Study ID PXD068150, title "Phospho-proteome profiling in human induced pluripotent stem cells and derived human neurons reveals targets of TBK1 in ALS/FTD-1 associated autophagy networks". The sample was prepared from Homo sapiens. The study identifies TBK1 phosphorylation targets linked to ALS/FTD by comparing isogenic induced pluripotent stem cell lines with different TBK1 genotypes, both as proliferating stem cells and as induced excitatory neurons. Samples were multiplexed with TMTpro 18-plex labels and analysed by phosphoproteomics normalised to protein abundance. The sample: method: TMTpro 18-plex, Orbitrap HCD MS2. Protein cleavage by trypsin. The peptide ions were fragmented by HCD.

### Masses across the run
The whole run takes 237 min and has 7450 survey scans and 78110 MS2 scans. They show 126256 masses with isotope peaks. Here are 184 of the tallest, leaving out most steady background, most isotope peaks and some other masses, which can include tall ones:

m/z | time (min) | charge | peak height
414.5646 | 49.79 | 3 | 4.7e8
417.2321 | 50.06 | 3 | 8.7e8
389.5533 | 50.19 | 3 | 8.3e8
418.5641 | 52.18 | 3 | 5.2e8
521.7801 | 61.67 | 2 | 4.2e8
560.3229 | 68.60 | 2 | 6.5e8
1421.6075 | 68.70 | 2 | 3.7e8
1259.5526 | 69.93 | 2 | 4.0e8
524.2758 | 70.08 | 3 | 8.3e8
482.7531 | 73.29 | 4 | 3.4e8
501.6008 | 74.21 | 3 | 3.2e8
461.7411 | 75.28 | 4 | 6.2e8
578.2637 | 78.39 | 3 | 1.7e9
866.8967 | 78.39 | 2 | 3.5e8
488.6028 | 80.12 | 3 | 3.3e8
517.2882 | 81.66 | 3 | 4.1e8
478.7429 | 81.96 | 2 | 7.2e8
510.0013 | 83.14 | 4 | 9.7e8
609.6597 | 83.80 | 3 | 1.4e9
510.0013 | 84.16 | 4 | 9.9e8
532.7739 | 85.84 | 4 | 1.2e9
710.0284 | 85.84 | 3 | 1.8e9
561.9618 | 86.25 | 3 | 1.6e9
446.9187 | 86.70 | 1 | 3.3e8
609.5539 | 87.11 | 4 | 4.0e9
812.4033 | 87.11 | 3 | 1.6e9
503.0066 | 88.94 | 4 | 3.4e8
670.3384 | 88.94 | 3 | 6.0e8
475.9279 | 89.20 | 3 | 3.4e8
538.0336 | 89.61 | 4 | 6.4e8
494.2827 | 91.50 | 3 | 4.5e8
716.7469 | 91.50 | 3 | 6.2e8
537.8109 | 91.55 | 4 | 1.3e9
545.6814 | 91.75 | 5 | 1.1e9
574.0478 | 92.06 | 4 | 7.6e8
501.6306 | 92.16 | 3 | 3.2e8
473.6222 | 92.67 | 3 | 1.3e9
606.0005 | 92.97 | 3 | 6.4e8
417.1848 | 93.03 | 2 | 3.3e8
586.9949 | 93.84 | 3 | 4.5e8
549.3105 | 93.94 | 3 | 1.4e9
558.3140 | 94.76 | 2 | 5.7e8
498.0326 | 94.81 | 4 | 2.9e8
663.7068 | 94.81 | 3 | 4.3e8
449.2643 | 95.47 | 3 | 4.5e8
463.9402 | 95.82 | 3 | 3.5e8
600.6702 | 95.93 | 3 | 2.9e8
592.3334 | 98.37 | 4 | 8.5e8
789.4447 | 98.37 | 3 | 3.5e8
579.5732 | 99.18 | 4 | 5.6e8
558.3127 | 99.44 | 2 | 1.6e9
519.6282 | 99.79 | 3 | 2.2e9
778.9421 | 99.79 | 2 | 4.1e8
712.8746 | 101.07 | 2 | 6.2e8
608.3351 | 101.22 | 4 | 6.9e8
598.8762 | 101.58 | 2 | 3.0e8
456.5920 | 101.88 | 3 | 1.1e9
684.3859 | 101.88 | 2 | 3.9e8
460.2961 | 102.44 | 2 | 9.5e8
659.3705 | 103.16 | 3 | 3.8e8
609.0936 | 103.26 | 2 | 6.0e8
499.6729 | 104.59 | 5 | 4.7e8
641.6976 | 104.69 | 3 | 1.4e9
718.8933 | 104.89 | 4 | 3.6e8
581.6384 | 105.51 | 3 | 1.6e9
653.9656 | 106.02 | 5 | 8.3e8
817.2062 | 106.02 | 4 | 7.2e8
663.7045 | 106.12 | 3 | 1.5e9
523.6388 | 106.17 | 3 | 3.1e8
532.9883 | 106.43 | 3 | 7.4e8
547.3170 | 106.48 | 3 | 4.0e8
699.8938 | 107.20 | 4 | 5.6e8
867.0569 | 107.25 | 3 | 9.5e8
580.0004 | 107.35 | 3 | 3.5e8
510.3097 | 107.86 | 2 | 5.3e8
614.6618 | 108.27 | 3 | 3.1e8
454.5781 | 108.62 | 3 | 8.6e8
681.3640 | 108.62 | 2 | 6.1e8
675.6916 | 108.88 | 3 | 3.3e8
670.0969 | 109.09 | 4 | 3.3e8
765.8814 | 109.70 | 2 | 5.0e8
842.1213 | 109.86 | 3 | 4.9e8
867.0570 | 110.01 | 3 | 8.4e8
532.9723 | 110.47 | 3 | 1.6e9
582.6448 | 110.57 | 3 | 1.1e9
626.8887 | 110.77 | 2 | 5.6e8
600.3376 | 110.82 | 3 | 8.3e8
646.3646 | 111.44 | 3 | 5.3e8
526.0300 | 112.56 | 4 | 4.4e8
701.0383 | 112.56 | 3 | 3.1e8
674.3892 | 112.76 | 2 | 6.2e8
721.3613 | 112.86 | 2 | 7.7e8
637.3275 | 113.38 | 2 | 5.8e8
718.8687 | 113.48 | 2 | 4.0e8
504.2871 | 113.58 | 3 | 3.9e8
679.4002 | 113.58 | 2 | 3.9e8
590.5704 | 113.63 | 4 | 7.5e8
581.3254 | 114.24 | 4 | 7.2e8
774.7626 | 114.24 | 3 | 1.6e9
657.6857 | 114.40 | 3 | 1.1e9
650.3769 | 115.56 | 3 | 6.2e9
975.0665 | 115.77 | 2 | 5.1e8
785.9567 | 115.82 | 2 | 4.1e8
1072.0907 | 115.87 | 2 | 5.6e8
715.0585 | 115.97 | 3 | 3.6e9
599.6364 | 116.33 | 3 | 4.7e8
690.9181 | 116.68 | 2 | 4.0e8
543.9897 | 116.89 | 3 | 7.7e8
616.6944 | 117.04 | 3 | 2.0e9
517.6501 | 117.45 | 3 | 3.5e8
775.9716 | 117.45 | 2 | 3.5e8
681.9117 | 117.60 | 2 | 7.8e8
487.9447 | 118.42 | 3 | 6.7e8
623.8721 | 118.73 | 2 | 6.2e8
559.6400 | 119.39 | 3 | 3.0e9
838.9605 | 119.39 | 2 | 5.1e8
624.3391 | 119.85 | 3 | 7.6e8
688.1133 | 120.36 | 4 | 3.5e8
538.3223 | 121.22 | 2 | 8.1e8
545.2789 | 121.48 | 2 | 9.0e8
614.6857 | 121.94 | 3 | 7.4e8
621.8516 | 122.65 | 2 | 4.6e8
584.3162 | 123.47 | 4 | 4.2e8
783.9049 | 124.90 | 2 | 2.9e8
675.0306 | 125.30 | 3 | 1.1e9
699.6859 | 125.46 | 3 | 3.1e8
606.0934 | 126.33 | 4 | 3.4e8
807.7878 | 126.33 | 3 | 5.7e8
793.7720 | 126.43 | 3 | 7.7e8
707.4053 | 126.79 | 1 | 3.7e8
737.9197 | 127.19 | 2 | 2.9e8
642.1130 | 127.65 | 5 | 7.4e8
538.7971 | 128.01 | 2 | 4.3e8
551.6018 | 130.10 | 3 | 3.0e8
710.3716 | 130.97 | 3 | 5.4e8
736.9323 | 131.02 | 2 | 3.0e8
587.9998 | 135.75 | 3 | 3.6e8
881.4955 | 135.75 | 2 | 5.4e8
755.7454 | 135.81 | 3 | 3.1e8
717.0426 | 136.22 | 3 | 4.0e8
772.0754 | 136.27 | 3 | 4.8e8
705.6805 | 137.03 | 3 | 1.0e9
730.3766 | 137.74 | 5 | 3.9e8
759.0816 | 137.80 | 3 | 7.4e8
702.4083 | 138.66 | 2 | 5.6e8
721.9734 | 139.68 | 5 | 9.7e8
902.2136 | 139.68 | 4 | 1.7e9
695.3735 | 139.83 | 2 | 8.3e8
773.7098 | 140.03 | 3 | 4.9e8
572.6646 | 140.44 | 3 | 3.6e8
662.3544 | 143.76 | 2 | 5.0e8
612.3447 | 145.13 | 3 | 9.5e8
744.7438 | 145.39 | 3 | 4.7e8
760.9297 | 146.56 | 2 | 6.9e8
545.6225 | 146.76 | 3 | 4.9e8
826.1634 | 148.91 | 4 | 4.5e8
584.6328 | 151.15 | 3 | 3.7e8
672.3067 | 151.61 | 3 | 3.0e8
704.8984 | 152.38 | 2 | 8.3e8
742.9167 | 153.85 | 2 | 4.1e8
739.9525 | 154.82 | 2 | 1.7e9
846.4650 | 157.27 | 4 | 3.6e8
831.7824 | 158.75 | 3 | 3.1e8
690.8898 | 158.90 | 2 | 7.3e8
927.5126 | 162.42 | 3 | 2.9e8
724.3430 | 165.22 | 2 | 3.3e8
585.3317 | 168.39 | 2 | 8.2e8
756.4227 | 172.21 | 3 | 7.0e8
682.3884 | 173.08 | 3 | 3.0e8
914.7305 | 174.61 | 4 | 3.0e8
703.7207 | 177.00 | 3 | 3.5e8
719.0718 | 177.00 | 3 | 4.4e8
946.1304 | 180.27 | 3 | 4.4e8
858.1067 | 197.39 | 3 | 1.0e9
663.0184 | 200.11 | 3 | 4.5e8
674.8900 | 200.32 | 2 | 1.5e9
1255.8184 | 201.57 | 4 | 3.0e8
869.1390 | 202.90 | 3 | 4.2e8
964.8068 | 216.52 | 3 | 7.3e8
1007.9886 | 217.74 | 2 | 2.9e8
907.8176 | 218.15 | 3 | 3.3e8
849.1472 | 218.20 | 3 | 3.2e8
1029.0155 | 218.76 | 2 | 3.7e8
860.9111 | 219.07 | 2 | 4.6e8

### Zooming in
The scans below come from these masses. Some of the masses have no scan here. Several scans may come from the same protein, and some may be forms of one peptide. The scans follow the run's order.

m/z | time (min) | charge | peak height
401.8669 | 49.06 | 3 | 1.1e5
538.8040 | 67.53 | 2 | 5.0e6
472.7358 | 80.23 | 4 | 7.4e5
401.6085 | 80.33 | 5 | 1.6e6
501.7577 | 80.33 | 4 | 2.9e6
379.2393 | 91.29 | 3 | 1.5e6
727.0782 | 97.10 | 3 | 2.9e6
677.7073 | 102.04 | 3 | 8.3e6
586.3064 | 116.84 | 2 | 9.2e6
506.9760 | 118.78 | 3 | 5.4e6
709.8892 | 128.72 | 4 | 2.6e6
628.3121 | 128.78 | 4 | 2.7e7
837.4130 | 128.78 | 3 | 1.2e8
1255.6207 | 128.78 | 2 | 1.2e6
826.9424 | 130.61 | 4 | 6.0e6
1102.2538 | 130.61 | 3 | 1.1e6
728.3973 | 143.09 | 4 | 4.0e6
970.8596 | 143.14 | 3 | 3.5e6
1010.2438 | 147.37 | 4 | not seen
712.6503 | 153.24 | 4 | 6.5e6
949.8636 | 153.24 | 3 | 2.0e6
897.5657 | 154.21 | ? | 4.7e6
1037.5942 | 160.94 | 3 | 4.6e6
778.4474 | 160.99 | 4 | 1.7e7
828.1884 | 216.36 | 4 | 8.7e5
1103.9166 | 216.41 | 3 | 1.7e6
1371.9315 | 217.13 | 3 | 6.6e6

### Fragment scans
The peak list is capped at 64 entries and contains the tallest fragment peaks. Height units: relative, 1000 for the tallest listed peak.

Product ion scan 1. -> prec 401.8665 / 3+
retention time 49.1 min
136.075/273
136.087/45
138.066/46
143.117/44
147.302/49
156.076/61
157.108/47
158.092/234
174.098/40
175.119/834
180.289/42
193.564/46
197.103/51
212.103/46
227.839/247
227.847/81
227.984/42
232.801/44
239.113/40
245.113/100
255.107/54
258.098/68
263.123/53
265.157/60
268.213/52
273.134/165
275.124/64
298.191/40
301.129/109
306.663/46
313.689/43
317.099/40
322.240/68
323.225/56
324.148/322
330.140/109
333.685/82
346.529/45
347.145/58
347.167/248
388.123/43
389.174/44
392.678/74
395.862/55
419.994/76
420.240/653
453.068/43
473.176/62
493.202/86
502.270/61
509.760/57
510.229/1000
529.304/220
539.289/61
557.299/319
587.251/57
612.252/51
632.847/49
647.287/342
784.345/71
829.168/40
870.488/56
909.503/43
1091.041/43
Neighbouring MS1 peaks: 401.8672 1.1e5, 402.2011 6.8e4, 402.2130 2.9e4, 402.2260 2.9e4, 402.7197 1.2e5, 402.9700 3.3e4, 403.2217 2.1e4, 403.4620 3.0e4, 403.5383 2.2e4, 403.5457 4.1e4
Sequences that fit: {"[TMTpro]-DHHYGDR": "high, 98%"}
From: Chromodomain-helicase-DNA-binding protein 2 (CHD2, O14647)
What each peak is: 136.08 immonium Y, 157.11 y1-H2O, 158.09 y1-NH3, 175.12 y1, 273.13 int(HY-CO), 275.12 int(HH), 301.13 int(HY), 324.15 y5²⁺, 330.14 y3-NH3, 347.17 y3, 392.68 y6²⁺, 395.86 parent-H2O³⁺, 420.24 b1, 473.18 int(HYGD), 493.20 y4-NH3, 510.23 y4, 529.30 a2, 539.29 b2-H2O, 557.30 b2, 647.29 y5, 784.35 y6

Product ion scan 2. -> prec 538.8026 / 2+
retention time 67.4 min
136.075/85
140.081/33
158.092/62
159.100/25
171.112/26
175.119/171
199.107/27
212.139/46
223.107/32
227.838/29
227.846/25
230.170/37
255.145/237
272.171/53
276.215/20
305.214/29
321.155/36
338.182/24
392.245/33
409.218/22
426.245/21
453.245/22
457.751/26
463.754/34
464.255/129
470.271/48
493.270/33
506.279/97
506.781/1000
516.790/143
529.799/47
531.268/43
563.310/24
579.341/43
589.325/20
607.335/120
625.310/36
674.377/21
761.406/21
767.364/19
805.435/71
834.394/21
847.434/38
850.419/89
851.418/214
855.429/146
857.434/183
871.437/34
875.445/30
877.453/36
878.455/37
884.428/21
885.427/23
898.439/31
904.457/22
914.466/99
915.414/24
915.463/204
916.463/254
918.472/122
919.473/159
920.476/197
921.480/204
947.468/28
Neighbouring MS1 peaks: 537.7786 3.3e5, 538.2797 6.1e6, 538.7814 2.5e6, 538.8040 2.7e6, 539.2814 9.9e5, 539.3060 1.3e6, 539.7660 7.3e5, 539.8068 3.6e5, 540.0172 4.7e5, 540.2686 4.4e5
Sequences that fit: {"[TMTpro]-SNTPTPR": "high, 98%"}
From: Transducin-like enhancer protein 4 (TLE4, Q04727) (or a close relative)
What each peak is: 158.09 y1-NH3, 175.12 y1, 255.15 y2-NH3, 272.17 y2, 305.21 tag ion, 392.25 b1, 453.25 y4-NH3, 470.27 y4, 529.80 parent-H2O²⁺, 579.34 a3, 589.33 b3-H2O, 607.34 b3, 805.44 b5

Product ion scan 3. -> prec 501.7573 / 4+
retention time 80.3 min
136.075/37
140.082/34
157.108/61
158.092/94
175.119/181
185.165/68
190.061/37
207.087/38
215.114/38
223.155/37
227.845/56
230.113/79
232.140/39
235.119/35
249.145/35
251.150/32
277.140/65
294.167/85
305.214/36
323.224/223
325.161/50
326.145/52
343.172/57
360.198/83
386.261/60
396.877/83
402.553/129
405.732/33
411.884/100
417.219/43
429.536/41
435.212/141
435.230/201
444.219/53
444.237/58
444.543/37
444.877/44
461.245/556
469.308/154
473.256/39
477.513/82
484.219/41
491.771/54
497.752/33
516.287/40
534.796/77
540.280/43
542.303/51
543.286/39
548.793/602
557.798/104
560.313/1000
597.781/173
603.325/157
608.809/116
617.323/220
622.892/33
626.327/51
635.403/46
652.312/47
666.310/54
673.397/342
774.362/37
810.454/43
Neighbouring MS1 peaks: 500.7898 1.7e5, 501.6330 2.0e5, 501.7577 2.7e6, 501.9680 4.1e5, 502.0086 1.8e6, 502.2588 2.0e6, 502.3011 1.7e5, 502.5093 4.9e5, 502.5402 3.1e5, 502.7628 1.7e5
Sequences that fit: {"[TMTpro]-RHSS[Phospho]DINHLVTQGR": "low, 55%", "[TMTpro]-RHS[Phospho]SDINHLVTQGR": "low, 45%"}
Localization is not certain.
From: Formin-binding protein 1-like (FNBP1L, Q5T0N5)
What each peak is (first sequence): 157.11 y1-H2O, 158.09 y1-NH3, 175.12 y1, 215.11 y2-NH3, 223.16 int(HL-CO), 230.11 int(TQ), 232.14 y2, 251.15 int(HL), 305.21 tag ion, 343.17 y3-NH3, 360.20 y3, 405.73 y7²⁺, 435.23 b5-H3PO4²⁺, 444.22 y4-NH3, 444.54 b8³⁺, 444.88 b8³⁺ isotope, 461.25 y4, 484.22 b5²⁺, 491.77 b6-H3PO4²⁺, 542.30 y5-H2O, 543.29 y5-NH3, 548.79 b7-H3PO4²⁺, 560.31 y5, 597.78 b7²⁺, 617.32 b8-H3PO4²⁺, 666.31 b8²⁺, 673.40 y6, 810.45 y7

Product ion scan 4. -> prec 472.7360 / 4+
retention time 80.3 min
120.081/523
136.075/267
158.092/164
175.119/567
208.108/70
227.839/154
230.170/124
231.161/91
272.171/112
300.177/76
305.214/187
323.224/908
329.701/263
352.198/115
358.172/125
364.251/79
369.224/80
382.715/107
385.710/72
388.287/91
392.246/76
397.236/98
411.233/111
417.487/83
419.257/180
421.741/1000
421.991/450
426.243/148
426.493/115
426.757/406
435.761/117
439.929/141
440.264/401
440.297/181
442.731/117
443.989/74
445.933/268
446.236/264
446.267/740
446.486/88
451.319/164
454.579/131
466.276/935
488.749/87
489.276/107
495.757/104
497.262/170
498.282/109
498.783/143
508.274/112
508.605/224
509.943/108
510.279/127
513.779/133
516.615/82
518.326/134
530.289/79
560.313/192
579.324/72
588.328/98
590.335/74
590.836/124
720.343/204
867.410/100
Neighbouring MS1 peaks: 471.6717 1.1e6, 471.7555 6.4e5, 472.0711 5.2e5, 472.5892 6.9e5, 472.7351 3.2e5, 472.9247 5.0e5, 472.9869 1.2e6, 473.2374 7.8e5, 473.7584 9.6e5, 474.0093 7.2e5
Sequences that fit: {"[TMTpro]-NVHDNHFC[Carbamidomethyl]AVNTR": "high, 99%"}
From: Coronin-2B (CORO2B, Q9UQ03)
What each peak is: 120.08 immonium F, 158.09 y1-NH3, 175.12 y1, 305.21 tag ion, 385.71 b4²⁺, 419.26 b1, 442.73 b5²⁺, 489.28 y4, 518.33 b2, 560.31 y5, 720.34 y6, 867.41 y7

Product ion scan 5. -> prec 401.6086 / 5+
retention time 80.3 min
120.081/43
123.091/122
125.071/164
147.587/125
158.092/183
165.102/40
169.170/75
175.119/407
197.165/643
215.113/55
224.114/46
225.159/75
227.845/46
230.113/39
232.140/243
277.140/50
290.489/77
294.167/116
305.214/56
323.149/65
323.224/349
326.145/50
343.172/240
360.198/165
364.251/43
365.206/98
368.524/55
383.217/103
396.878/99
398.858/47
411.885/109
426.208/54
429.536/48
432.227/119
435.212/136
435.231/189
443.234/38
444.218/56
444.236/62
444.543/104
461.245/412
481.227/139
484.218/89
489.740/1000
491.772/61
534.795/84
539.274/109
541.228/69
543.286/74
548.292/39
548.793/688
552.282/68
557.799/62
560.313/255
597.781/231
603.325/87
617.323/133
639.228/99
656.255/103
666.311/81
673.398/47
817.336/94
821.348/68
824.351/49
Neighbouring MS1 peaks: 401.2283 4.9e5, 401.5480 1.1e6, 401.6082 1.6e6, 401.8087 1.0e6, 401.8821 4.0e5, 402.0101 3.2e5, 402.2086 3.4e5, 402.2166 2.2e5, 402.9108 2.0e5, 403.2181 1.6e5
Sequences that fit: {"[TMTpro]-RHSS[Phospho]DINHLVTQGR": "low, 55%", "[TMTpro]-RHS[Phospho]SDINHLVTQGR": "low, 45%"}
Localization is not certain.
From: Formin-binding protein 1-like (FNBP1L, Q5T0N5)
What each peak is (first sequence): 158.09 y1-NH3, 175.12 y1, 215.11 y2-NH3, 230.11 int(TQ), 232.14 y2, 305.21 tag ion, 323.15 b5³⁺, 343.17 y3-NH3, 360.20 y3, 398.86 b7³⁺, 435.23 b5-H3PO4²⁺, 443.23 y4-H2O, 444.22 y4-NH3, 444.54 b8³⁺, 461.25 y4, 484.22 b5²⁺, 491.77 b6-H3PO4²⁺, 543.29 y5-NH3, 548.79 b7-H3PO4²⁺, 560.31 y5, 597.78 b7²⁺, 617.32 b8-H3PO4²⁺, 666.31 b8²⁺, 673.40 y6

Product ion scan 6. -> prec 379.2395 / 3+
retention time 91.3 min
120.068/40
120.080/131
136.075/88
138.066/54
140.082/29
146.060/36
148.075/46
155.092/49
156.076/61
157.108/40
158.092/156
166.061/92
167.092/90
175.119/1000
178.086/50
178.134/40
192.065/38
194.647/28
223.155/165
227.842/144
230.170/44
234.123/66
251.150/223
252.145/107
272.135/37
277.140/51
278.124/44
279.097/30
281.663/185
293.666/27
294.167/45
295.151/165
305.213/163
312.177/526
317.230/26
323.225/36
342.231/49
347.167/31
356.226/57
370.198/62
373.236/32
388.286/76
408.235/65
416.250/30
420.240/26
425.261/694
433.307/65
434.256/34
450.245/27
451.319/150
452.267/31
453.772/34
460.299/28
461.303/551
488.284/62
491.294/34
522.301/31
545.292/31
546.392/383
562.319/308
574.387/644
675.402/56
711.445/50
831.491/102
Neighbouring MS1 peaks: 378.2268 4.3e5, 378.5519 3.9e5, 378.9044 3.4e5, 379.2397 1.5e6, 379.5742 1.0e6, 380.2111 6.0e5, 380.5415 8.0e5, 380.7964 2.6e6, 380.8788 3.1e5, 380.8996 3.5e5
Sequences that fit: unidentified

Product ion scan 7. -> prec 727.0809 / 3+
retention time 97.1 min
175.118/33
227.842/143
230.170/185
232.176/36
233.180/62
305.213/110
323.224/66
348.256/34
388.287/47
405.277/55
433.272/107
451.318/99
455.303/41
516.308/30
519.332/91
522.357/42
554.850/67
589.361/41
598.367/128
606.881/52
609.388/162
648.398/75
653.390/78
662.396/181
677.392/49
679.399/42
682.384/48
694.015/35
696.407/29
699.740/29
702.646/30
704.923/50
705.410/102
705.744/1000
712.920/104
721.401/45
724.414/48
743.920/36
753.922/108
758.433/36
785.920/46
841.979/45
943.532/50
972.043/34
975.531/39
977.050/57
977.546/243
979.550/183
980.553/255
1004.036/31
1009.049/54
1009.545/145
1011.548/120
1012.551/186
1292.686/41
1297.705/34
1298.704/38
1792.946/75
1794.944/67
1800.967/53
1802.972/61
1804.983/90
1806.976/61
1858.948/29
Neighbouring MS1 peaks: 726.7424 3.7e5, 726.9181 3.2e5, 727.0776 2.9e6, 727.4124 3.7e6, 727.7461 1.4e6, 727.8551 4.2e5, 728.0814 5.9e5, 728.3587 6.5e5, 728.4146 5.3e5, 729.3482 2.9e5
Sequences that fit: {"[TMTpro]-QM[Oxidation]LESNK[TMTpro]DSAK[TMTpro]": "fairly high, 90%"}
From: AP-3 complex subunit beta-1 (AP3B1, O00203)
What each peak is: 305.21 tag ion, 405.28 a1, 433.27 b1, 451.32 y1, 516.31 b2-CH4SO, 522.36 y2, 609.39 y3, 679.40 y7²⁺, 705.74 parent-CH4SO³⁺, 721.40 parent-NH3³⁺, 724.41 y4, 743.92 y8²⁺, 758.43 b4-CH4SO, 785.92 b8²⁺

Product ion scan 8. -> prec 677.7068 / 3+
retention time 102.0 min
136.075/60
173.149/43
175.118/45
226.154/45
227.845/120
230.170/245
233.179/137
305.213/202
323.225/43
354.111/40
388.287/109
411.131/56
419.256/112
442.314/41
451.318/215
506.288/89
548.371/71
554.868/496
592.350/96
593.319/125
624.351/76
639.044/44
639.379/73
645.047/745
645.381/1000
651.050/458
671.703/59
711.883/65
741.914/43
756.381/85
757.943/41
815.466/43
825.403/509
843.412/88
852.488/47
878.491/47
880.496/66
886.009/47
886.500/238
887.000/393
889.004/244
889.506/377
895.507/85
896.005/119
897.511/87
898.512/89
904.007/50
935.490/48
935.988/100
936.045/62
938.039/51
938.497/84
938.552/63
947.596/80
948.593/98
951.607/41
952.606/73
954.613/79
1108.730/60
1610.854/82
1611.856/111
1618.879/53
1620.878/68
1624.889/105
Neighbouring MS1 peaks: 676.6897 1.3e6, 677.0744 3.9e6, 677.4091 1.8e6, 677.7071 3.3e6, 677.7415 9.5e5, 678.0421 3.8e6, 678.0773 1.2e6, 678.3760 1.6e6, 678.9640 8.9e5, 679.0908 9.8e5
Sequences that fit: {"[TMTpro]-NSSYS[Phospho]PQK[TMTpro]K[TMTpro]": "high, 99%"}
From: Protein FAM171B (FAM171B, Q6P995)
What each peak is: 136.08 immonium Y, 305.21 tag ion, 419.26 b1, 442.31 y2²⁺, 451.32 y1, 506.29 b2, 554.87 y4²⁺, 593.32 b3, 645.05 parent-H3PO4³⁺, 645.38 parent-H3PO4³⁺ isotope, 671.70 parent-H2O³⁺, 741.91 b8-H3PO4²⁺, 756.38 b4, 757.94 y8-H3PO4²⁺, 825.40 b5-H3PO4, 1108.73 y4

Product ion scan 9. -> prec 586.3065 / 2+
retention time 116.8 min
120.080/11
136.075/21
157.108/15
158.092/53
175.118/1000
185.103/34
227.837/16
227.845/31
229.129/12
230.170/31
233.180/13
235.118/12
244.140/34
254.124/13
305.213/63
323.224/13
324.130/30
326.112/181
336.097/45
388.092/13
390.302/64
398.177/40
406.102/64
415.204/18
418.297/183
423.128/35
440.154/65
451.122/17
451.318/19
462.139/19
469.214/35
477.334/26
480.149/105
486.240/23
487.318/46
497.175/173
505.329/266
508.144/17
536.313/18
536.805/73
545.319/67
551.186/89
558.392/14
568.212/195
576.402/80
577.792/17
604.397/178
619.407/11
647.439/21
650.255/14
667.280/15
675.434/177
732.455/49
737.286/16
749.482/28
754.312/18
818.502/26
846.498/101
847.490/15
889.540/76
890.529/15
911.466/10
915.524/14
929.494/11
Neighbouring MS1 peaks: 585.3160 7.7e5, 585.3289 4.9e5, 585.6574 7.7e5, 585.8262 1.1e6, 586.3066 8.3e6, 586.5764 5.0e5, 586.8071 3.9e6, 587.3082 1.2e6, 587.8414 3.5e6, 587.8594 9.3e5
Sequences that fit: {"[TMTpro]-LSVAGNC[Trioxidation]R": "fairly high, 90%"}
From: NADH-ubiquinone oxidoreductase 75 kDa subunit, mitochondrial (NDUFS1, P28331)
What each peak is: 157.11 y1-H2O, 158.09 y1-NH3, 175.12 y1, 305.21 tag ion, 326.11 y2, 390.30 a1, 418.30 b1, 423.13 y3-NH3, 440.15 y3, 477.33 a2, 480.15 y4-NH3, 487.32 b2-H2O, 497.18 y4, 505.33 b2, 551.19 y5-NH3, 568.21 y5, 576.40 a3, 577.79 parent-NH3²⁺, 604.40 b3, 647.44 a4, 650.26 y6-NH3, 667.28 y6, 675.43 b4, 732.46 b5, 737.29 y7-NH3, 754.31 y7, 818.50 a6, 846.50 b6

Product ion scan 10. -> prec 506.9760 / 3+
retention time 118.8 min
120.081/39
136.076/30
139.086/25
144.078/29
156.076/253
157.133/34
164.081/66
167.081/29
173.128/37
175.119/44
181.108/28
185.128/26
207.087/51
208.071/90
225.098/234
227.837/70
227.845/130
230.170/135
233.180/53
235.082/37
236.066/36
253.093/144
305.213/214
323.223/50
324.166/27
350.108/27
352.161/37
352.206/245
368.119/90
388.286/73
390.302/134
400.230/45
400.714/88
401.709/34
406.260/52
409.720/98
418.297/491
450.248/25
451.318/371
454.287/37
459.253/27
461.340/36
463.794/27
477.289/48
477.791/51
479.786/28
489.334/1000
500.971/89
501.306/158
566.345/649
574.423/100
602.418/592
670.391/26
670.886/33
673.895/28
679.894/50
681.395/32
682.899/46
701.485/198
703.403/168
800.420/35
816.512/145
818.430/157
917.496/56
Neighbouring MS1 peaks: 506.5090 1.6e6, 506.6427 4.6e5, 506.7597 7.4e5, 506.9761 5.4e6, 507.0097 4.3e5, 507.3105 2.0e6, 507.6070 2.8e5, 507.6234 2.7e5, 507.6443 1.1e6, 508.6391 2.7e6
Sequences that fit: {"[TMTpro]-IAIVN[Deamidated]HDK[TMTpro]": "high, 99%"}
From: ATP-binding cassette sub-family E member 1 (ABCE1, P61221)
What each peak is: 157.13 int(AI-CO), 185.13 int(AI), 225.10 int(N[Deamidated]H-CO), 253.09 int(N[Deamidated]H), 305.21 tag ion, 352.16 int(VN[Deamidated]H), 352.21 y3²⁺, 368.12 int(N[Deamidated]HD), 390.30 a1, 400.71 y4-H2O²⁺, 409.72 y4²⁺, 418.30 b1, 450.25 y5-H2O²⁺, 451.32 y1, 459.25 y5²⁺, 461.34 a2, 477.29 b6²⁺, 477.79 b6²⁺ isotope, 489.33 b2, 500.97 parent-H2O³⁺, 501.31 parent-H2O³⁺ isotope, 566.35 y2, 574.42 a3, 602.42 b3, 701.49 b4, 703.40 y3, 800.42 y4-H2O, 816.51 b5, 818.43 y4, 917.50 y5

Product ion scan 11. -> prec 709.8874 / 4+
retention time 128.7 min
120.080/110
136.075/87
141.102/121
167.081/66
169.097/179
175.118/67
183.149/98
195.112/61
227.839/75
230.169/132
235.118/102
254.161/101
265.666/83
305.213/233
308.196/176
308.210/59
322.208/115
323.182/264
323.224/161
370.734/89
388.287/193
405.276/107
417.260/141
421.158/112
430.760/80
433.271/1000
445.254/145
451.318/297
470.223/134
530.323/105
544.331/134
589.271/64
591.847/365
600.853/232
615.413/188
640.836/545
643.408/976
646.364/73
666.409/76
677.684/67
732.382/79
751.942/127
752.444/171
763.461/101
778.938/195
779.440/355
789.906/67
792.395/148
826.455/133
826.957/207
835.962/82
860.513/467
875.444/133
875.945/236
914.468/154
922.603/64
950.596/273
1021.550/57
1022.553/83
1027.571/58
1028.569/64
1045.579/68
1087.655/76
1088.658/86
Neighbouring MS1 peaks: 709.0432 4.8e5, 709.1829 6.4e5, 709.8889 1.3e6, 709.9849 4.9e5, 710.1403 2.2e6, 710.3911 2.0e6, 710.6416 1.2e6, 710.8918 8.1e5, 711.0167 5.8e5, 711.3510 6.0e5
Sequences that fit: {"[TMTpro]-QPLPPLHPAVSDPRS[Phospho]PPSQK[TMTpro]": "high, 99%"}
From: Chromodomain-helicase-DNA-binding protein 2 (CHD2, O14647)
What each peak is: 141.10 int(PA-CO), 169.10 int(PA), 195.11 int(PP), 235.12 int(HP), 254.16 int(PR), 305.21 tag ion, 308.20 int(PLP), 405.28 a1, 421.16 int(PRS[Phospho]), 430.76 y5²⁺, 433.27 b1, 445.25 int(PPLH), 451.32 y1, 470.22 int(PAVSD), 530.32 b2, 544.33 b7²⁺, 591.85 y8-H3PO4²⁺, 615.41 a3, 640.84 y8²⁺, 643.41 b3, 666.41 y3, 763.46 y4, 778.94 b12²⁺, 779.44 b12²⁺ isotope, 826.46 y13-H3PO4²⁺, 826.96 y13-H3PO4²⁺ isotope, 860.51 y5, 875.44 y13²⁺, 875.95 y13²⁺ isotope, 922.60 a6, 950.60 b6, 1087.66 b7, 1088.66 b7 isotope

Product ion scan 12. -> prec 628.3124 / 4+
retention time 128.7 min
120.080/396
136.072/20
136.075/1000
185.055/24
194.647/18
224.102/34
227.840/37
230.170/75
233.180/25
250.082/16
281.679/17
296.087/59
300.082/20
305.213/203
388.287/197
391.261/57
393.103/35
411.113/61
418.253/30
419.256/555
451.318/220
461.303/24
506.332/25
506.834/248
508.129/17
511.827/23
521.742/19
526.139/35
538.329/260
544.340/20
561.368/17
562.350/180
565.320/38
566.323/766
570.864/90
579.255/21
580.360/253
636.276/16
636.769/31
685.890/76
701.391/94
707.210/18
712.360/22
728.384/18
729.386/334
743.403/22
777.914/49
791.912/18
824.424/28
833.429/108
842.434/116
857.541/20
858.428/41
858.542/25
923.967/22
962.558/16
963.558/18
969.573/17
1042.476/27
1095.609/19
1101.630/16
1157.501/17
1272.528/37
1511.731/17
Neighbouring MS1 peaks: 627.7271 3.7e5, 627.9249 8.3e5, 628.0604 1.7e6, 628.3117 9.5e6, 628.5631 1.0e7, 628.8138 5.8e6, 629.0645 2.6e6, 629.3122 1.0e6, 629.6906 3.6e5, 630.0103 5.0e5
Sequences that fit: {"[TMTpro]-NFYES[Phospho]DDDQK[TMTpro]EK[TMTpro]": "high, 99%"}
From: AP-3 complex subunit beta-1 (AP3B1, O00203)
What each peak is: 120.08 immonium F, 136.08 immonium Y, 281.68 y2-H2O²⁺, 305.21 tag ion, 391.26 a1, 419.26 b1, 451.32 y1, 506.83 y3²⁺, 538.33 a2, 561.37 int(QK[TMTpro]), 562.35 y2-H2O, 566.32 b2, 570.86 y4²⁺, 580.36 y2, 685.89 y6²⁺, 701.39 a3, 712.36 b3-NH3, 729.39 b3, 743.40 y7²⁺, 777.91 y8-H3PO4²⁺, 842.43 y9-H3PO4²⁺, 858.43 b4, 923.97 y10-H3PO4²⁺, 1042.48 b6-H3PO4, 1157.50 b7-H3PO4, 1272.53 b8-H3PO4

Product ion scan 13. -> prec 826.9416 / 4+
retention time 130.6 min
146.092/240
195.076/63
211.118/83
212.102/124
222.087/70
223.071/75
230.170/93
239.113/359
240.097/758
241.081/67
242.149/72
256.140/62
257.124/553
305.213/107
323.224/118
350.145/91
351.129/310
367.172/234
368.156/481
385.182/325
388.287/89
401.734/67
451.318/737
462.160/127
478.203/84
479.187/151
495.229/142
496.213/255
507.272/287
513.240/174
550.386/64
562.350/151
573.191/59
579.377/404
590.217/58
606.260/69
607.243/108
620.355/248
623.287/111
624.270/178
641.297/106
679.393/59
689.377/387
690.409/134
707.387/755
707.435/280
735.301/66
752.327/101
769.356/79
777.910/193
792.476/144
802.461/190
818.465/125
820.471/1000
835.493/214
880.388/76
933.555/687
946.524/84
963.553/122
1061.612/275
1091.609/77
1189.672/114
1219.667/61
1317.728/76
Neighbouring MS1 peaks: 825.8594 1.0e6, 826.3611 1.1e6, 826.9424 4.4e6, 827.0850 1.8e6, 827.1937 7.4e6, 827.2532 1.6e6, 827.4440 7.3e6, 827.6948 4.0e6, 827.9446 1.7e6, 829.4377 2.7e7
Sequences that fit: {"[TMTpro]-SDLSLIQQQQQQQQQQQQQQK[TMTpro]Q": "high, 99%"}
From: Protein FAM171B (FAM171B, Q6P995)
What each peak is: 242.15 int(IQ), 257.12 int(QQ), 305.21 tag ion, 385.18 int(QQQ), 507.27 b2, 513.24 int(QQQQ), 562.35 y2-NH3, 579.38 y2, 620.36 b3, 679.39 a4, 689.38 b4-H2O, 690.41 y3-NH3, 707.39 b4, 707.44 y3, 792.48 a5, 802.46 b5-H2O, 818.47 y4-NH3, 820.47 b5, 835.49 y4, 933.56 b6, 946.52 y5-NH3, 963.55 y5, 1061.61 b7, 1091.61 y6, 1189.67 b8, 1219.67 y7, 1317.73 b9

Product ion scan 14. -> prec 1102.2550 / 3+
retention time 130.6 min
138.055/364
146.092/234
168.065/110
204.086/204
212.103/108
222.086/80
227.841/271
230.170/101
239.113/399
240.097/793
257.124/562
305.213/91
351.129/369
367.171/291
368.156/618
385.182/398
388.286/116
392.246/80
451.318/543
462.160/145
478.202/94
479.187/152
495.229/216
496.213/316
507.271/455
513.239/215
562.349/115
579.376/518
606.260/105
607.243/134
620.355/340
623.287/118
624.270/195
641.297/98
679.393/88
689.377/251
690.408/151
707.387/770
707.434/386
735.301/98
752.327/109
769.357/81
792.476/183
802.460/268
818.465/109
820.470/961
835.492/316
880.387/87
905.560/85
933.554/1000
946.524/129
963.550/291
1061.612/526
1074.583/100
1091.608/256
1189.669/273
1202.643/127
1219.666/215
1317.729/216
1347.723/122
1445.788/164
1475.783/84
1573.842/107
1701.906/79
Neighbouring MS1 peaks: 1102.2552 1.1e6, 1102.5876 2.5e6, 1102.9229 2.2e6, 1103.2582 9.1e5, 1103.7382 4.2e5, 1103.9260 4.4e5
Same neutral mass as scan 13, at another charge and at about the same time. Recurring here: that scan's b8, b9, y2, y3, y4, y5, y6 and y7.
Sequences that fit: {"[TMTpro]-SDLSLIQQQQQQQQQQQQQQK[TMTpro]Q": "high, 99%"}
From: Protein FAM171B (FAM171B, Q6P995)
What each peak is: 257.12 int(QQ), 305.21 tag ion, 385.18 int(QQQ), 392.25 b1, 507.27 b2, 513.24 int(QQQQ), 562.35 y2-NH3, 579.38 y2, 620.36 b3, 679.39 a4, 689.38 b4-H2O, 690.41 y3-NH3, 707.39 b4, 707.43 y3, 792.48 a5, 802.46 b5-H2O, 818.47 y4-NH3, 820.47 b5, 835.49 y4, 905.56 a6, 933.55 b6, 946.52 y5-NH3, 963.55 y5, 1061.61 b7, 1074.58 y6-NH3, 1091.61 y6, 1189.67 b8, 1202.64 y7-NH3, 1219.67 y7, 1317.73 b9, 1347.72 y8, 1445.79 b10, 1475.78 y9, 1573.84 b11, 1701.91 b12

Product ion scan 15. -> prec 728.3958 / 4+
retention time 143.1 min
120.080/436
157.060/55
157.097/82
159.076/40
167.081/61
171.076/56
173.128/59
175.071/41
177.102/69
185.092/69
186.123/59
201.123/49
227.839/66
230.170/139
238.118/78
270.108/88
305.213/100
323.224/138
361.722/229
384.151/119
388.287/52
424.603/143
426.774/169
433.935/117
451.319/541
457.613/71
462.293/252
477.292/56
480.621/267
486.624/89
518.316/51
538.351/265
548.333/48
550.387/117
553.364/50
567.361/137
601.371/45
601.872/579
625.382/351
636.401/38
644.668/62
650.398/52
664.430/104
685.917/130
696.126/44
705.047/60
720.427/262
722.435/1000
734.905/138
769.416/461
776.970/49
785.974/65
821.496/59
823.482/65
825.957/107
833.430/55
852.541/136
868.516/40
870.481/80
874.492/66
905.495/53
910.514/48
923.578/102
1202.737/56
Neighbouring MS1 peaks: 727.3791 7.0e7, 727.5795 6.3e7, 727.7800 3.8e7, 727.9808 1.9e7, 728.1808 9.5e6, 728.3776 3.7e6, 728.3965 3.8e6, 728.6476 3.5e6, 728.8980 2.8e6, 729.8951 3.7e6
Sequences that fit: {"[TMTpro]-K[TMTpro]DAPIS[Phospho]PASIASSSSTPSSK[TMTpro]": "high, 99%"}
From: Transducin-like enhancer protein 4 (TLE4, Q04727)
What each peak is: 157.06 int(SS-H2O), 157.10 int(PS-CO), 159.08 int(AS), 167.08 int(PS-H2O), 173.13 int(SI-CO), 175.07 int(SS), 185.09 int(PS), 201.12 int(SI), 305.21 tag ion, 361.72 y4²⁺, 426.77 b2²⁺, 451.32 y1, 462.29 b3²⁺, 538.35 y2, 567.36 b5²⁺, 601.87 b6-H3PO4²⁺, 625.38 y3, 650.40 b7-H3PO4²⁺, 685.92 b8-H3PO4²⁺, 722.44 y4, 734.91 b8²⁺, 769.42 b9-H2O²⁺, 785.97 b10-H3PO4²⁺, 821.50 b11-H3PO4²⁺, 823.48 y5, 825.96 b10-H2O²⁺, 852.54 b2, 870.48 b11²⁺, 910.51 y6, 923.58 b3, 1202.74 b6-H3PO4

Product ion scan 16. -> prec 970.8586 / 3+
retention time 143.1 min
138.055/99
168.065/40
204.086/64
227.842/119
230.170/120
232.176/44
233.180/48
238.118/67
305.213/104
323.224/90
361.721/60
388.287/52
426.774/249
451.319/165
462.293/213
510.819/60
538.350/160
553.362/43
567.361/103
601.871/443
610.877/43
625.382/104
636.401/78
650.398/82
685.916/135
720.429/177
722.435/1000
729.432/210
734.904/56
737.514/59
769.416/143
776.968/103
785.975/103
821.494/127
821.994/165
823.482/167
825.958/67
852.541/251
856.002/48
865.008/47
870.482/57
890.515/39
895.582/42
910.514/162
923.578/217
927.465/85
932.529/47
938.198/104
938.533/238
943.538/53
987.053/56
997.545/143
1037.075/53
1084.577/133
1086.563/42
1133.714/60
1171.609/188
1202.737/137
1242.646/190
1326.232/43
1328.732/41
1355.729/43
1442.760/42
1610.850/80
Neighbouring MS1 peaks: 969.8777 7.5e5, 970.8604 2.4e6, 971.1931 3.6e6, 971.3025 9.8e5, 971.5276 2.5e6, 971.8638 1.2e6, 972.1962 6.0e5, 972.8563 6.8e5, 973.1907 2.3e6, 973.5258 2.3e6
Same neutral mass as scan 15, at another charge and at about the same time. The peaks in common include that scan's b11²⁺, y1, y2, y3, y4, y4²⁺, y5 and y6.
Sequences that fit: {"[TMTpro]-K[TMTpro]DAPIS[Phospho]PASIASSSSTPSSK[TMTpro]": "high, 99%"}
From: Transducin-like enhancer protein 4 (TLE4, Q04727)
What each peak is: 305.21 tag ion, 361.72 y4²⁺, 426.77 b2²⁺, 451.32 y1, 462.29 b3²⁺, 510.82 b4²⁺, 538.35 y2, 567.36 b5²⁺, 601.87 b6-H3PO4²⁺, 625.38 y3, 650.40 b7-H3PO4²⁺, 685.92 b8-H3PO4²⁺, 722.44 y4, 729.43 b9-H3PO4²⁺, 734.90 b8²⁺, 737.51 b1, 769.42 b9-H2O²⁺, 785.98 b10-H3PO4²⁺, 821.49 b11-H3PO4²⁺, 821.99 b11-H3PO4²⁺ isotope, 823.48 y5, 825.96 b10-H2O²⁺, 852.54 b2, 865.01 b12-H3PO4²⁺, 870.48 b11²⁺, 895.58 a3, 910.51 y6, 923.58 b3, 938.20 parent-H3PO4³⁺, 938.53 parent-H3PO4³⁺ isotope, 997.55 y7, 1084.58 y8, 1086.56 b16-NH3²⁺, 1133.71 b5, 1171.61 y9, 1202.74 b6-H3PO4, 1242.65 y10, 1355.73 y11, 1442.76 y12, 1610.85 y14

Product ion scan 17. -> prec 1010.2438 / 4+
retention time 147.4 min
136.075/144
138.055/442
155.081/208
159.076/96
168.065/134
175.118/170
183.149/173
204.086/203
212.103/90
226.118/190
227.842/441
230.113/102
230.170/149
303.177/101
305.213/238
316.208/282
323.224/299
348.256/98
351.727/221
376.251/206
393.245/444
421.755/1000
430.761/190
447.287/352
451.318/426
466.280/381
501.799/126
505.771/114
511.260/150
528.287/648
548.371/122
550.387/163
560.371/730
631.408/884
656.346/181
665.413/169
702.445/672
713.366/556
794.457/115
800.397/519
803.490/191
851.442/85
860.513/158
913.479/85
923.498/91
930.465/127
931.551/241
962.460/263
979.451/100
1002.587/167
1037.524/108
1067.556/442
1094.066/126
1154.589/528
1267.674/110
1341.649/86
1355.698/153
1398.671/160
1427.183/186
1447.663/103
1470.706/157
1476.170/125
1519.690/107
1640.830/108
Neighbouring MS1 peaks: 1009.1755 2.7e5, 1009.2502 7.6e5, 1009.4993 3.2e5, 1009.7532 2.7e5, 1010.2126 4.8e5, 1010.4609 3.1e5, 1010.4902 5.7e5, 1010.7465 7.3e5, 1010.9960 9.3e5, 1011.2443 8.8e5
Sequences that fit: no confident match

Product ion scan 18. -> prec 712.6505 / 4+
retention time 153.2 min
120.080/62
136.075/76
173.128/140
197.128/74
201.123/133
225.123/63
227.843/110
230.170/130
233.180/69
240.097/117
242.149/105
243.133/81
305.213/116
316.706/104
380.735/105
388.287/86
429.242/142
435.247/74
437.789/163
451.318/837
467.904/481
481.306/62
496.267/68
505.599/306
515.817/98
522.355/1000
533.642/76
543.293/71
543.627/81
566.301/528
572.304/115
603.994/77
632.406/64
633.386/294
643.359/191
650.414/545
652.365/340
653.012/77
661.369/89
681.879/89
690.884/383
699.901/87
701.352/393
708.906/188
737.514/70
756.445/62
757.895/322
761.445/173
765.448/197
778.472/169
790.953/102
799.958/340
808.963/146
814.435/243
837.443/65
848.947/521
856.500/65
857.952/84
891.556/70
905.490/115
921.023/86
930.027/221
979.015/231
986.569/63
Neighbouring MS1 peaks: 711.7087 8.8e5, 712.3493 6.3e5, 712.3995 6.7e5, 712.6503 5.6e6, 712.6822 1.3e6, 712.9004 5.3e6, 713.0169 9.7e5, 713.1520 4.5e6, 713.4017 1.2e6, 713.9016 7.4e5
Sequences that fit: {"[TMTpro]-K[TMTpro]HSS[Phospho]TGDLLSLELQQAK[TMTpro]": "fairly high, 85%", "[TMTpro]-K[TMTpro]HS[Phospho]STGDLLSLELQQAK[TMTpro]": "very low, 5%"}
Localization is not certain.
From: Roquin-2 (RC3H2, Q9HBD1)
What each peak is (first sequence): 173.13 int(LS-CO), 201.12 int(LS), 225.12 int(LE-H2O), 242.15 int(LQ), 243.13 int(LE), 305.21 tag ion, 437.79 b2²⁺, 451.32 y1, 467.90 b7³⁺, 481.31 b3²⁺, 505.60 b8³⁺, 515.82 b4-H3PO4²⁺, 522.36 y2, 543.29 b9³⁺, 543.63 b9³⁺ isotope, 572.30 b10³⁺, 632.41 y3-H2O, 633.39 y3-NH3, 650.41 y3, 652.37 b7-H3PO4²⁺, 653.01 b12³⁺, 701.35 b7²⁺, 708.91 b8-H3PO4²⁺, 737.51 b1, 757.90 b8²⁺, 761.45 y4-NH3, 765.45 b9-H3PO4²⁺, 778.47 y4, 808.96 b10-H3PO4²⁺, 814.44 b9²⁺, 848.95 b10-H2O²⁺, 857.95 b10²⁺, 891.56 y5, 905.49 b11-H2O²⁺, 930.03 b12-H3PO4²⁺, 979.02 b12²⁺, 986.57 b13-H3PO4²⁺

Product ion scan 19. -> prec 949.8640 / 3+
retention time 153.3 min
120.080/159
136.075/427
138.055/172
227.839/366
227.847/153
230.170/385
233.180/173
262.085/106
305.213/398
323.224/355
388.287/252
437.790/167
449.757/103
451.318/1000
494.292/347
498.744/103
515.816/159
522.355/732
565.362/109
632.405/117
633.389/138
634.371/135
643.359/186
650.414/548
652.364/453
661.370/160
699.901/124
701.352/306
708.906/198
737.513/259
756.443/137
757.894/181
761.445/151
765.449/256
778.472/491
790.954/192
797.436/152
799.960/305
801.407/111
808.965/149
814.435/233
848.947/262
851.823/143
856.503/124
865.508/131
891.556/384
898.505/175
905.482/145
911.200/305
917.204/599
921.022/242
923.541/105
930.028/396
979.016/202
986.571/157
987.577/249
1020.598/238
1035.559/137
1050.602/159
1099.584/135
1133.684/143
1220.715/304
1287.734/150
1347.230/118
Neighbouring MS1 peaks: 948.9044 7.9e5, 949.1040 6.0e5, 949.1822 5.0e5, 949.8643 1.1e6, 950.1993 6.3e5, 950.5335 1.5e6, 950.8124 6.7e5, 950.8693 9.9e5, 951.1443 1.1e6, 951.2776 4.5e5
Same neutral mass as scan 18, in a different charge state and at about the same time. Recurring here: scan 18's b8²⁺, b9²⁺, b12²⁺, y1, y2, y3, y4 and y5.
Sequences that fit: {"[TMTpro]-K[TMTpro]HSS[Phospho]TGDLLSLELQQAK[TMTpro]": "medium, 70%", "[TMTpro]-K[TMTpro]HS[Phospho]STGDLLSLELQQAK[TMTpro]": "very low, 25%"}
Localization is not certain.
From: Roquin-2 (RC3H2, Q9HBD1)
What each peak is (first sequence): 305.21 tag ion, 437.79 b2²⁺, 451.32 y1, 515.82 b4-H3PO4²⁺, 522.36 y2, 632.41 y3-H2O, 633.39 y3-NH3, 650.41 y3, 652.36 b7-H3PO4²⁺, 701.35 b7²⁺, 708.91 b8-H3PO4²⁺, 737.51 b1, 757.89 b8²⁺, 761.45 y4-NH3, 765.45 b9-H3PO4²⁺, 778.47 y4, 808.97 b10-H3PO4²⁺, 814.44 b9²⁺, 848.95 b10-H2O²⁺, 865.51 b11-H3PO4²⁺, 891.56 y5, 905.48 b11-H2O²⁺, 917.20 parent-H3PO4³⁺, 930.03 b12-H3PO4²⁺, 979.02 b12²⁺, 986.57 b13-H3PO4²⁺, 1020.60 y6, 1035.56 b13²⁺, 1050.60 b14-H3PO4²⁺, 1099.58 b14²⁺, 1133.68 y7, 1220.72 y8

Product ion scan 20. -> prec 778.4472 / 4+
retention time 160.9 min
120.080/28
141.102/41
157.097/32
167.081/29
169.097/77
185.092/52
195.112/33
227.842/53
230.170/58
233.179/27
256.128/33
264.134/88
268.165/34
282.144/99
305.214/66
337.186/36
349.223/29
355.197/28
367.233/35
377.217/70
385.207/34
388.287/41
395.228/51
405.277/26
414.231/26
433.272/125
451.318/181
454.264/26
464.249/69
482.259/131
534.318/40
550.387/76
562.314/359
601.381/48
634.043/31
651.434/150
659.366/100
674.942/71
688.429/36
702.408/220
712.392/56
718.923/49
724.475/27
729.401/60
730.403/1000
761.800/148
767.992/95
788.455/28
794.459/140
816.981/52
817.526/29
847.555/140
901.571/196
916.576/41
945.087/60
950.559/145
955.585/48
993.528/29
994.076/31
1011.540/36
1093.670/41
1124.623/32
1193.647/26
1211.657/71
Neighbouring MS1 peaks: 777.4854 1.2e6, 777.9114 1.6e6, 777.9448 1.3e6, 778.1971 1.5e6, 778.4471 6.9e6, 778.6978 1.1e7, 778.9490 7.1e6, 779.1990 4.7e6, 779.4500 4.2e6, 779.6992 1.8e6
Sequences that fit: {"[TMTpro]-QEPAPPSLSPAVSVK[TMTpro]S[Phospho]PVTVK[TMTpro]": "high, 99%"}
From: Transcription factor 7-like 1 (TCF7L1, Q9HCS4)
What each peak is: 141.10 int(PA-CO), 157.10 int(PS-CO), 167.08 int(PS-H2O), 169.10 int(PA), 185.09 int(PS), 195.11 int(PP), 256.13 int(SPA), 264.13 int(PPS-H2O), 268.17 int(PAV), 282.14 int(PPS), 305.21 tag ion, 355.20 int(SPAV), 385.21 int(PSLS), 395.23 int(PPSL), 405.28 a1, 433.27 b1, 451.32 y1, 454.26 int(PAVSV), 482.26 int(PPSLS), 534.32 a2, 550.39 y2, 562.31 b2, 634.04 y12³⁺, 651.43 y3, 659.37 b3, 674.94 y7-H3PO4²⁺, 702.41 a4, 712.39 b4-H2O, 724.48 y8-H3PO4²⁺, 730.40 b4, 767.99 y9-H3PO4²⁺, 794.46 y17³⁺, 816.98 y9²⁺, 817.53 y10-H3PO4²⁺, 847.56 y5, 901.57 y12-H3PO4²⁺, 916.58 y6-H3PO4, 945.09 y13-H3PO4²⁺, 950.56 y12²⁺, 993.53 b7-H2O, 994.08 y13²⁺, 1011.54 b7, 1093.67 y16-H3PO4²⁺, 1124.62 b8, 1193.65 b9-H2O, 1211.66 b9

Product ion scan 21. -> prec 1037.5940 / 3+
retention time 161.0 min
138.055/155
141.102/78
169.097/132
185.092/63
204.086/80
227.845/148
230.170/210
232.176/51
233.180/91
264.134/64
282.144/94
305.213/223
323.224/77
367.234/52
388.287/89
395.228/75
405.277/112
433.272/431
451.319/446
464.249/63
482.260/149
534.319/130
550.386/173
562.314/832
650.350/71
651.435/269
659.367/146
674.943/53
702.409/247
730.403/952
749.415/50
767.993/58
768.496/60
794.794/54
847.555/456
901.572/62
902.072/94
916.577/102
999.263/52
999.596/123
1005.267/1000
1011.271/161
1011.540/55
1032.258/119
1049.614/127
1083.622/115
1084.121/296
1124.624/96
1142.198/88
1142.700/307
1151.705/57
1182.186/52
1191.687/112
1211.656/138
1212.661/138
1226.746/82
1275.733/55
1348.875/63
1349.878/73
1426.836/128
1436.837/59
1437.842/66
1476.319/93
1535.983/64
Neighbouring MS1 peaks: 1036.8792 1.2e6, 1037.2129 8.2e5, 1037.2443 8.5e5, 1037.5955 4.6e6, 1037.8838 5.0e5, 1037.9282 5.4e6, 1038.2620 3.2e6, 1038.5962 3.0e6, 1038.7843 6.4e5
Same neutral mass as scan 20, in a different charge state and at about the same time. Shared peaks include that scan's b4, b7, b8, b9, y1, y2, y3 and y5.
Sequences that fit: {"[TMTpro]-QEPAPPSLSPAVSVK[TMTpro]S[Phospho]PVTVK[TMTpro]": "high, 99%"}
From: Transcription factor 7-like 1 (TCF7L1, Q9HCS4)
What each peak is: 141.10 int(PA-CO), 169.10 int(PA), 185.09 int(PS), 264.13 int(PPS-H2O), 282.14 int(PPS), 305.21 tag ion, 395.23 int(PPSL), 405.28 a1, 433.27 b1, 451.32 y1, 482.26 int(PPSLS), 534.32 a2, 550.39 y2, 562.31 b2, 651.44 y3, 659.37 b3, 674.94 y7-H3PO4²⁺, 702.41 a4, 730.40 b4, 767.99 y9-H3PO4²⁺, 768.50 y9-H3PO4²⁺ isotope, 847.56 y5, 901.57 y12-H3PO4²⁺, 902.07 y12-H3PO4²⁺ isotope, 916.58 y6-H3PO4, 1011.54 b7, 1083.62 b16-H3PO4²⁺, 1124.62 b8, 1142.20 y17-H3PO4²⁺, 1182.19 y17-H2O²⁺, 1211.66 b9, 1212.66 b9 isotope, 1348.88 y7-H3PO4, 1349.88 y7-H3PO4 isotope

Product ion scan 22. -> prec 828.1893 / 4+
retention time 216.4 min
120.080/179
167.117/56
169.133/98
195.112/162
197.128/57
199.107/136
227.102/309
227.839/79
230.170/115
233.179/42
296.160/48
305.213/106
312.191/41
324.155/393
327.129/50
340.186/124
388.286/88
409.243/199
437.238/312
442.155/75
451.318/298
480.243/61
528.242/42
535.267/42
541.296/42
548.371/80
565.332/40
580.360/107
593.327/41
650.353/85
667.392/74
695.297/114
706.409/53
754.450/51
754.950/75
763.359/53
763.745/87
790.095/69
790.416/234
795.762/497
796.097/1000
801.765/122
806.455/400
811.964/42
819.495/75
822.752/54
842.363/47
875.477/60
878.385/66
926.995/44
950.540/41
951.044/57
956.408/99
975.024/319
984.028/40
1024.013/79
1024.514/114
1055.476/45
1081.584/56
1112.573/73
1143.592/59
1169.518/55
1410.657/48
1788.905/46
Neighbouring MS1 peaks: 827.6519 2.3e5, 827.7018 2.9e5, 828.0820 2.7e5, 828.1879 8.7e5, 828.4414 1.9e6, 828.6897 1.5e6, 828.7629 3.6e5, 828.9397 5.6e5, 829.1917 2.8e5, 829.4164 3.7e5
Sequences that fit: {"[TMTpro]-DDC[Carbamidomethyl]FNVNIQPPVGELLLPVAM[Oxidation]SEK[TMTpro]": "fairly high, 90%"}
From: AP-3 complex subunit beta-1 (AP3B1, O00203)
What each peak is: 120.08 immonium F, 305.21 tag ion, 451.32 y1, 535.27 b2, 541.30 y7²⁺, 580.36 y2, 667.39 y3, 695.30 b3, 842.36 b4, 950.54 y15²⁺, 951.04 y15²⁺ isotope, 956.41 b5, 1055.48 b6, 1081.58 y7, 1169.52 b7, 1410.66 b9

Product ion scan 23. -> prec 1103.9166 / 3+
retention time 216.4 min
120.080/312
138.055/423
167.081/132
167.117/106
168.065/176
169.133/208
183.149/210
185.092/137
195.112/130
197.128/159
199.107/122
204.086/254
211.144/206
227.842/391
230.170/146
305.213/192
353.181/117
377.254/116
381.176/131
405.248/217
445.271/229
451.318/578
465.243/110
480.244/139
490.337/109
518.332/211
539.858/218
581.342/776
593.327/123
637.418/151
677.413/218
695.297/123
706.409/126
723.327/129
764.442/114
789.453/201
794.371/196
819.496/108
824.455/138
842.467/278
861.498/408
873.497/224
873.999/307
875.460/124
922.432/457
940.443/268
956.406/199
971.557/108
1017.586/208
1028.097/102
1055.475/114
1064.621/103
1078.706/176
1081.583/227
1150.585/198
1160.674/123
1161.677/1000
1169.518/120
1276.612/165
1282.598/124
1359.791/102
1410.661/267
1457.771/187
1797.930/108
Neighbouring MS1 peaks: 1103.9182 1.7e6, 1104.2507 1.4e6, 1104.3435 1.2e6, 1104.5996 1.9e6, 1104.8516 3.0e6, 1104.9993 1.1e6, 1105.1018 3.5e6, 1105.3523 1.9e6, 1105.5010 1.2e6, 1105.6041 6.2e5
Same neutral mass as scan 22, at another charge and at about the same time. The peaks in common include that scan's b3, b5, b6, b7, b9, y1 and y7.
Sequences that fit: {"[TMTpro]-DDC[Carbamidomethyl]FNVNIQPPVGELLLPVAM[Oxidation]SEK[TMTpro]": "fairly high, 90%"}
From: AP-3 complex subunit beta-1 (AP3B1, O00203)
What each peak is: 120.08 immonium F, 305.21 tag ion, 451.32 y1, 695.30 b3, 956.41 b5, 1017.59 y7-CH4SO, 1055.48 b6, 1081.58 y7, 1169.52 b7, 1282.60 b8, 1410.66 b9

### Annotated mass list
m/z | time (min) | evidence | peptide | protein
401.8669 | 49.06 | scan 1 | [TMTpro]-DHHYGDR | CHD2
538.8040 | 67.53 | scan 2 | [TMTpro]-SNTPTPR | TLE4 (or a close relative)
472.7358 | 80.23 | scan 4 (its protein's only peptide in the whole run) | [TMTpro]-NVHDNHFC[Carbamidomethyl]AVNTR | CORO2B (rests on one peptide)
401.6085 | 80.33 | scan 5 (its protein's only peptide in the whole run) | [TMTpro]-RHSS[Phospho]DINHLVTQGR (site uncertain) | FNBP1L (rests on one peptide)
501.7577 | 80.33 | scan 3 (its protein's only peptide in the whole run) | [TMTpro]-RHSS[Phospho]DINHLVTQGR (site uncertain) | FNBP1L (rests on one peptide)
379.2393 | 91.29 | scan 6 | unlabelled | -
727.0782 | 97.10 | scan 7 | [TMTpro]-QM[Oxidation]LESNK[TMTpro]DSAK[TMTpro] | AP3B1
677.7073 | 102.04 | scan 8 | [TMTpro]-NSSYS[Phospho]PQK[TMTpro]K[TMTpro] | FAM171B
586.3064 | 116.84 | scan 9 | [TMTpro]-LSVAGNC[Trioxidation]R | NDUFS1
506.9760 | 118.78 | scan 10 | [TMTpro]-IAIVN[Deamidated]HDK[TMTpro] | ABCE1
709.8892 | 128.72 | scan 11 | [TMTpro]-QPLPPLHPAVSDPRS[Phospho]PPSQK[TMTpro] | CHD2
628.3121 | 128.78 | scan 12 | [TMTpro]-NFYES[Phospho]DDDQK[TMTpro]EK[TMTpro] | AP3B1
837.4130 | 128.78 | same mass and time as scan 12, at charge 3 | [TMTpro]-NFYES[Phospho]DDDQK[TMTpro]EK[TMTpro] | AP3B1
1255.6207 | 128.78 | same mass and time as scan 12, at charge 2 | [TMTpro]-NFYES[Phospho]DDDQK[TMTpro]EK[TMTpro] | AP3B1
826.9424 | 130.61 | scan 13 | [TMTpro]-SDLSLIQQQQQQQQQQQQQQK[TMTpro]Q | FAM171B
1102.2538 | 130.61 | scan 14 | [TMTpro]-SDLSLIQQQQQQQQQQQQQQK[TMTpro]Q | FAM171B
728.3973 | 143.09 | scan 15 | [TMTpro]-K[TMTpro]DAPIS[Phospho]PASIASSSSTPSSK[TMTpro] | TLE4
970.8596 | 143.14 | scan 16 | [TMTpro]-K[TMTpro]DAPIS[Phospho]PASIASSSSTPSSK[TMTpro] | TLE4
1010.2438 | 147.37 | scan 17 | unlabelled | -
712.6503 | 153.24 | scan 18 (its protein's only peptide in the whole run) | [TMTpro]-K[TMTpro]HSS[Phospho]TGDLLSLELQQAK[TMTpro] (site uncertain) | RC3H2 (rests on one peptide)
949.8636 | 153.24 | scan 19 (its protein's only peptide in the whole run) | [TMTpro]-K[TMTpro]HSS[Phospho]TGDLLSLELQQAK[TMTpro] (site uncertain) | RC3H2 (rests on one peptide)
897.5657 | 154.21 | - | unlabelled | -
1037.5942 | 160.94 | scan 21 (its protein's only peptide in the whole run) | [TMTpro]-QEPAPPSLSPAVSVK[TMTpro]S[Phospho]PVTVK[TMTpro] | TCF7L1 (rests on one peptide)
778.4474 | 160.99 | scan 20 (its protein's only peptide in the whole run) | [TMTpro]-QEPAPPSLSPAVSVK[TMTpro]S[Phospho]PVTVK[TMTpro] | TCF7L1 (rests on one peptide)
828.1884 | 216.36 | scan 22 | [TMTpro]-DDC[Carbamidomethyl]FNVNIQPPVGELLLPVAM[Oxidation]SEK[TMTpro] | AP3B1
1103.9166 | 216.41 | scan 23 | [TMTpro]-DDC[Carbamidomethyl]FNVNIQPPVGELLLPVAM[Oxidation]SEK[TMTpro] | AP3B1
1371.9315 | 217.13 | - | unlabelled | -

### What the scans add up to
- Scans 1 and 11: 2 peptides of Chromodomain-helicase-DNA-binding protein 2 (CHD2, O14647). These scans cover residues 1672-1678 and 1775-1794 of its 1828 residues.
- Scans 2, 15 and 16: 2 peptides of Transducin-like enhancer protein 4 (TLE4, Q04727). These scans cover residues 287-306 and 323-329 of its 773 residues. 1 of the peptides could also come from a close relative.
- Scans 7, 12, 22 and 23: 3 peptides of AP-3 complex subunit beta-1 (AP3B1, O00203). These scans cover residues 49-59, 272-283 and 968-991 of its 1094 residues.
- Scans 8, 13 and 14: 2 peptides of Protein FAM171B (FAM171B, Q6P995). These scans cover residues 37-58 and 432-440 of its 826 residues.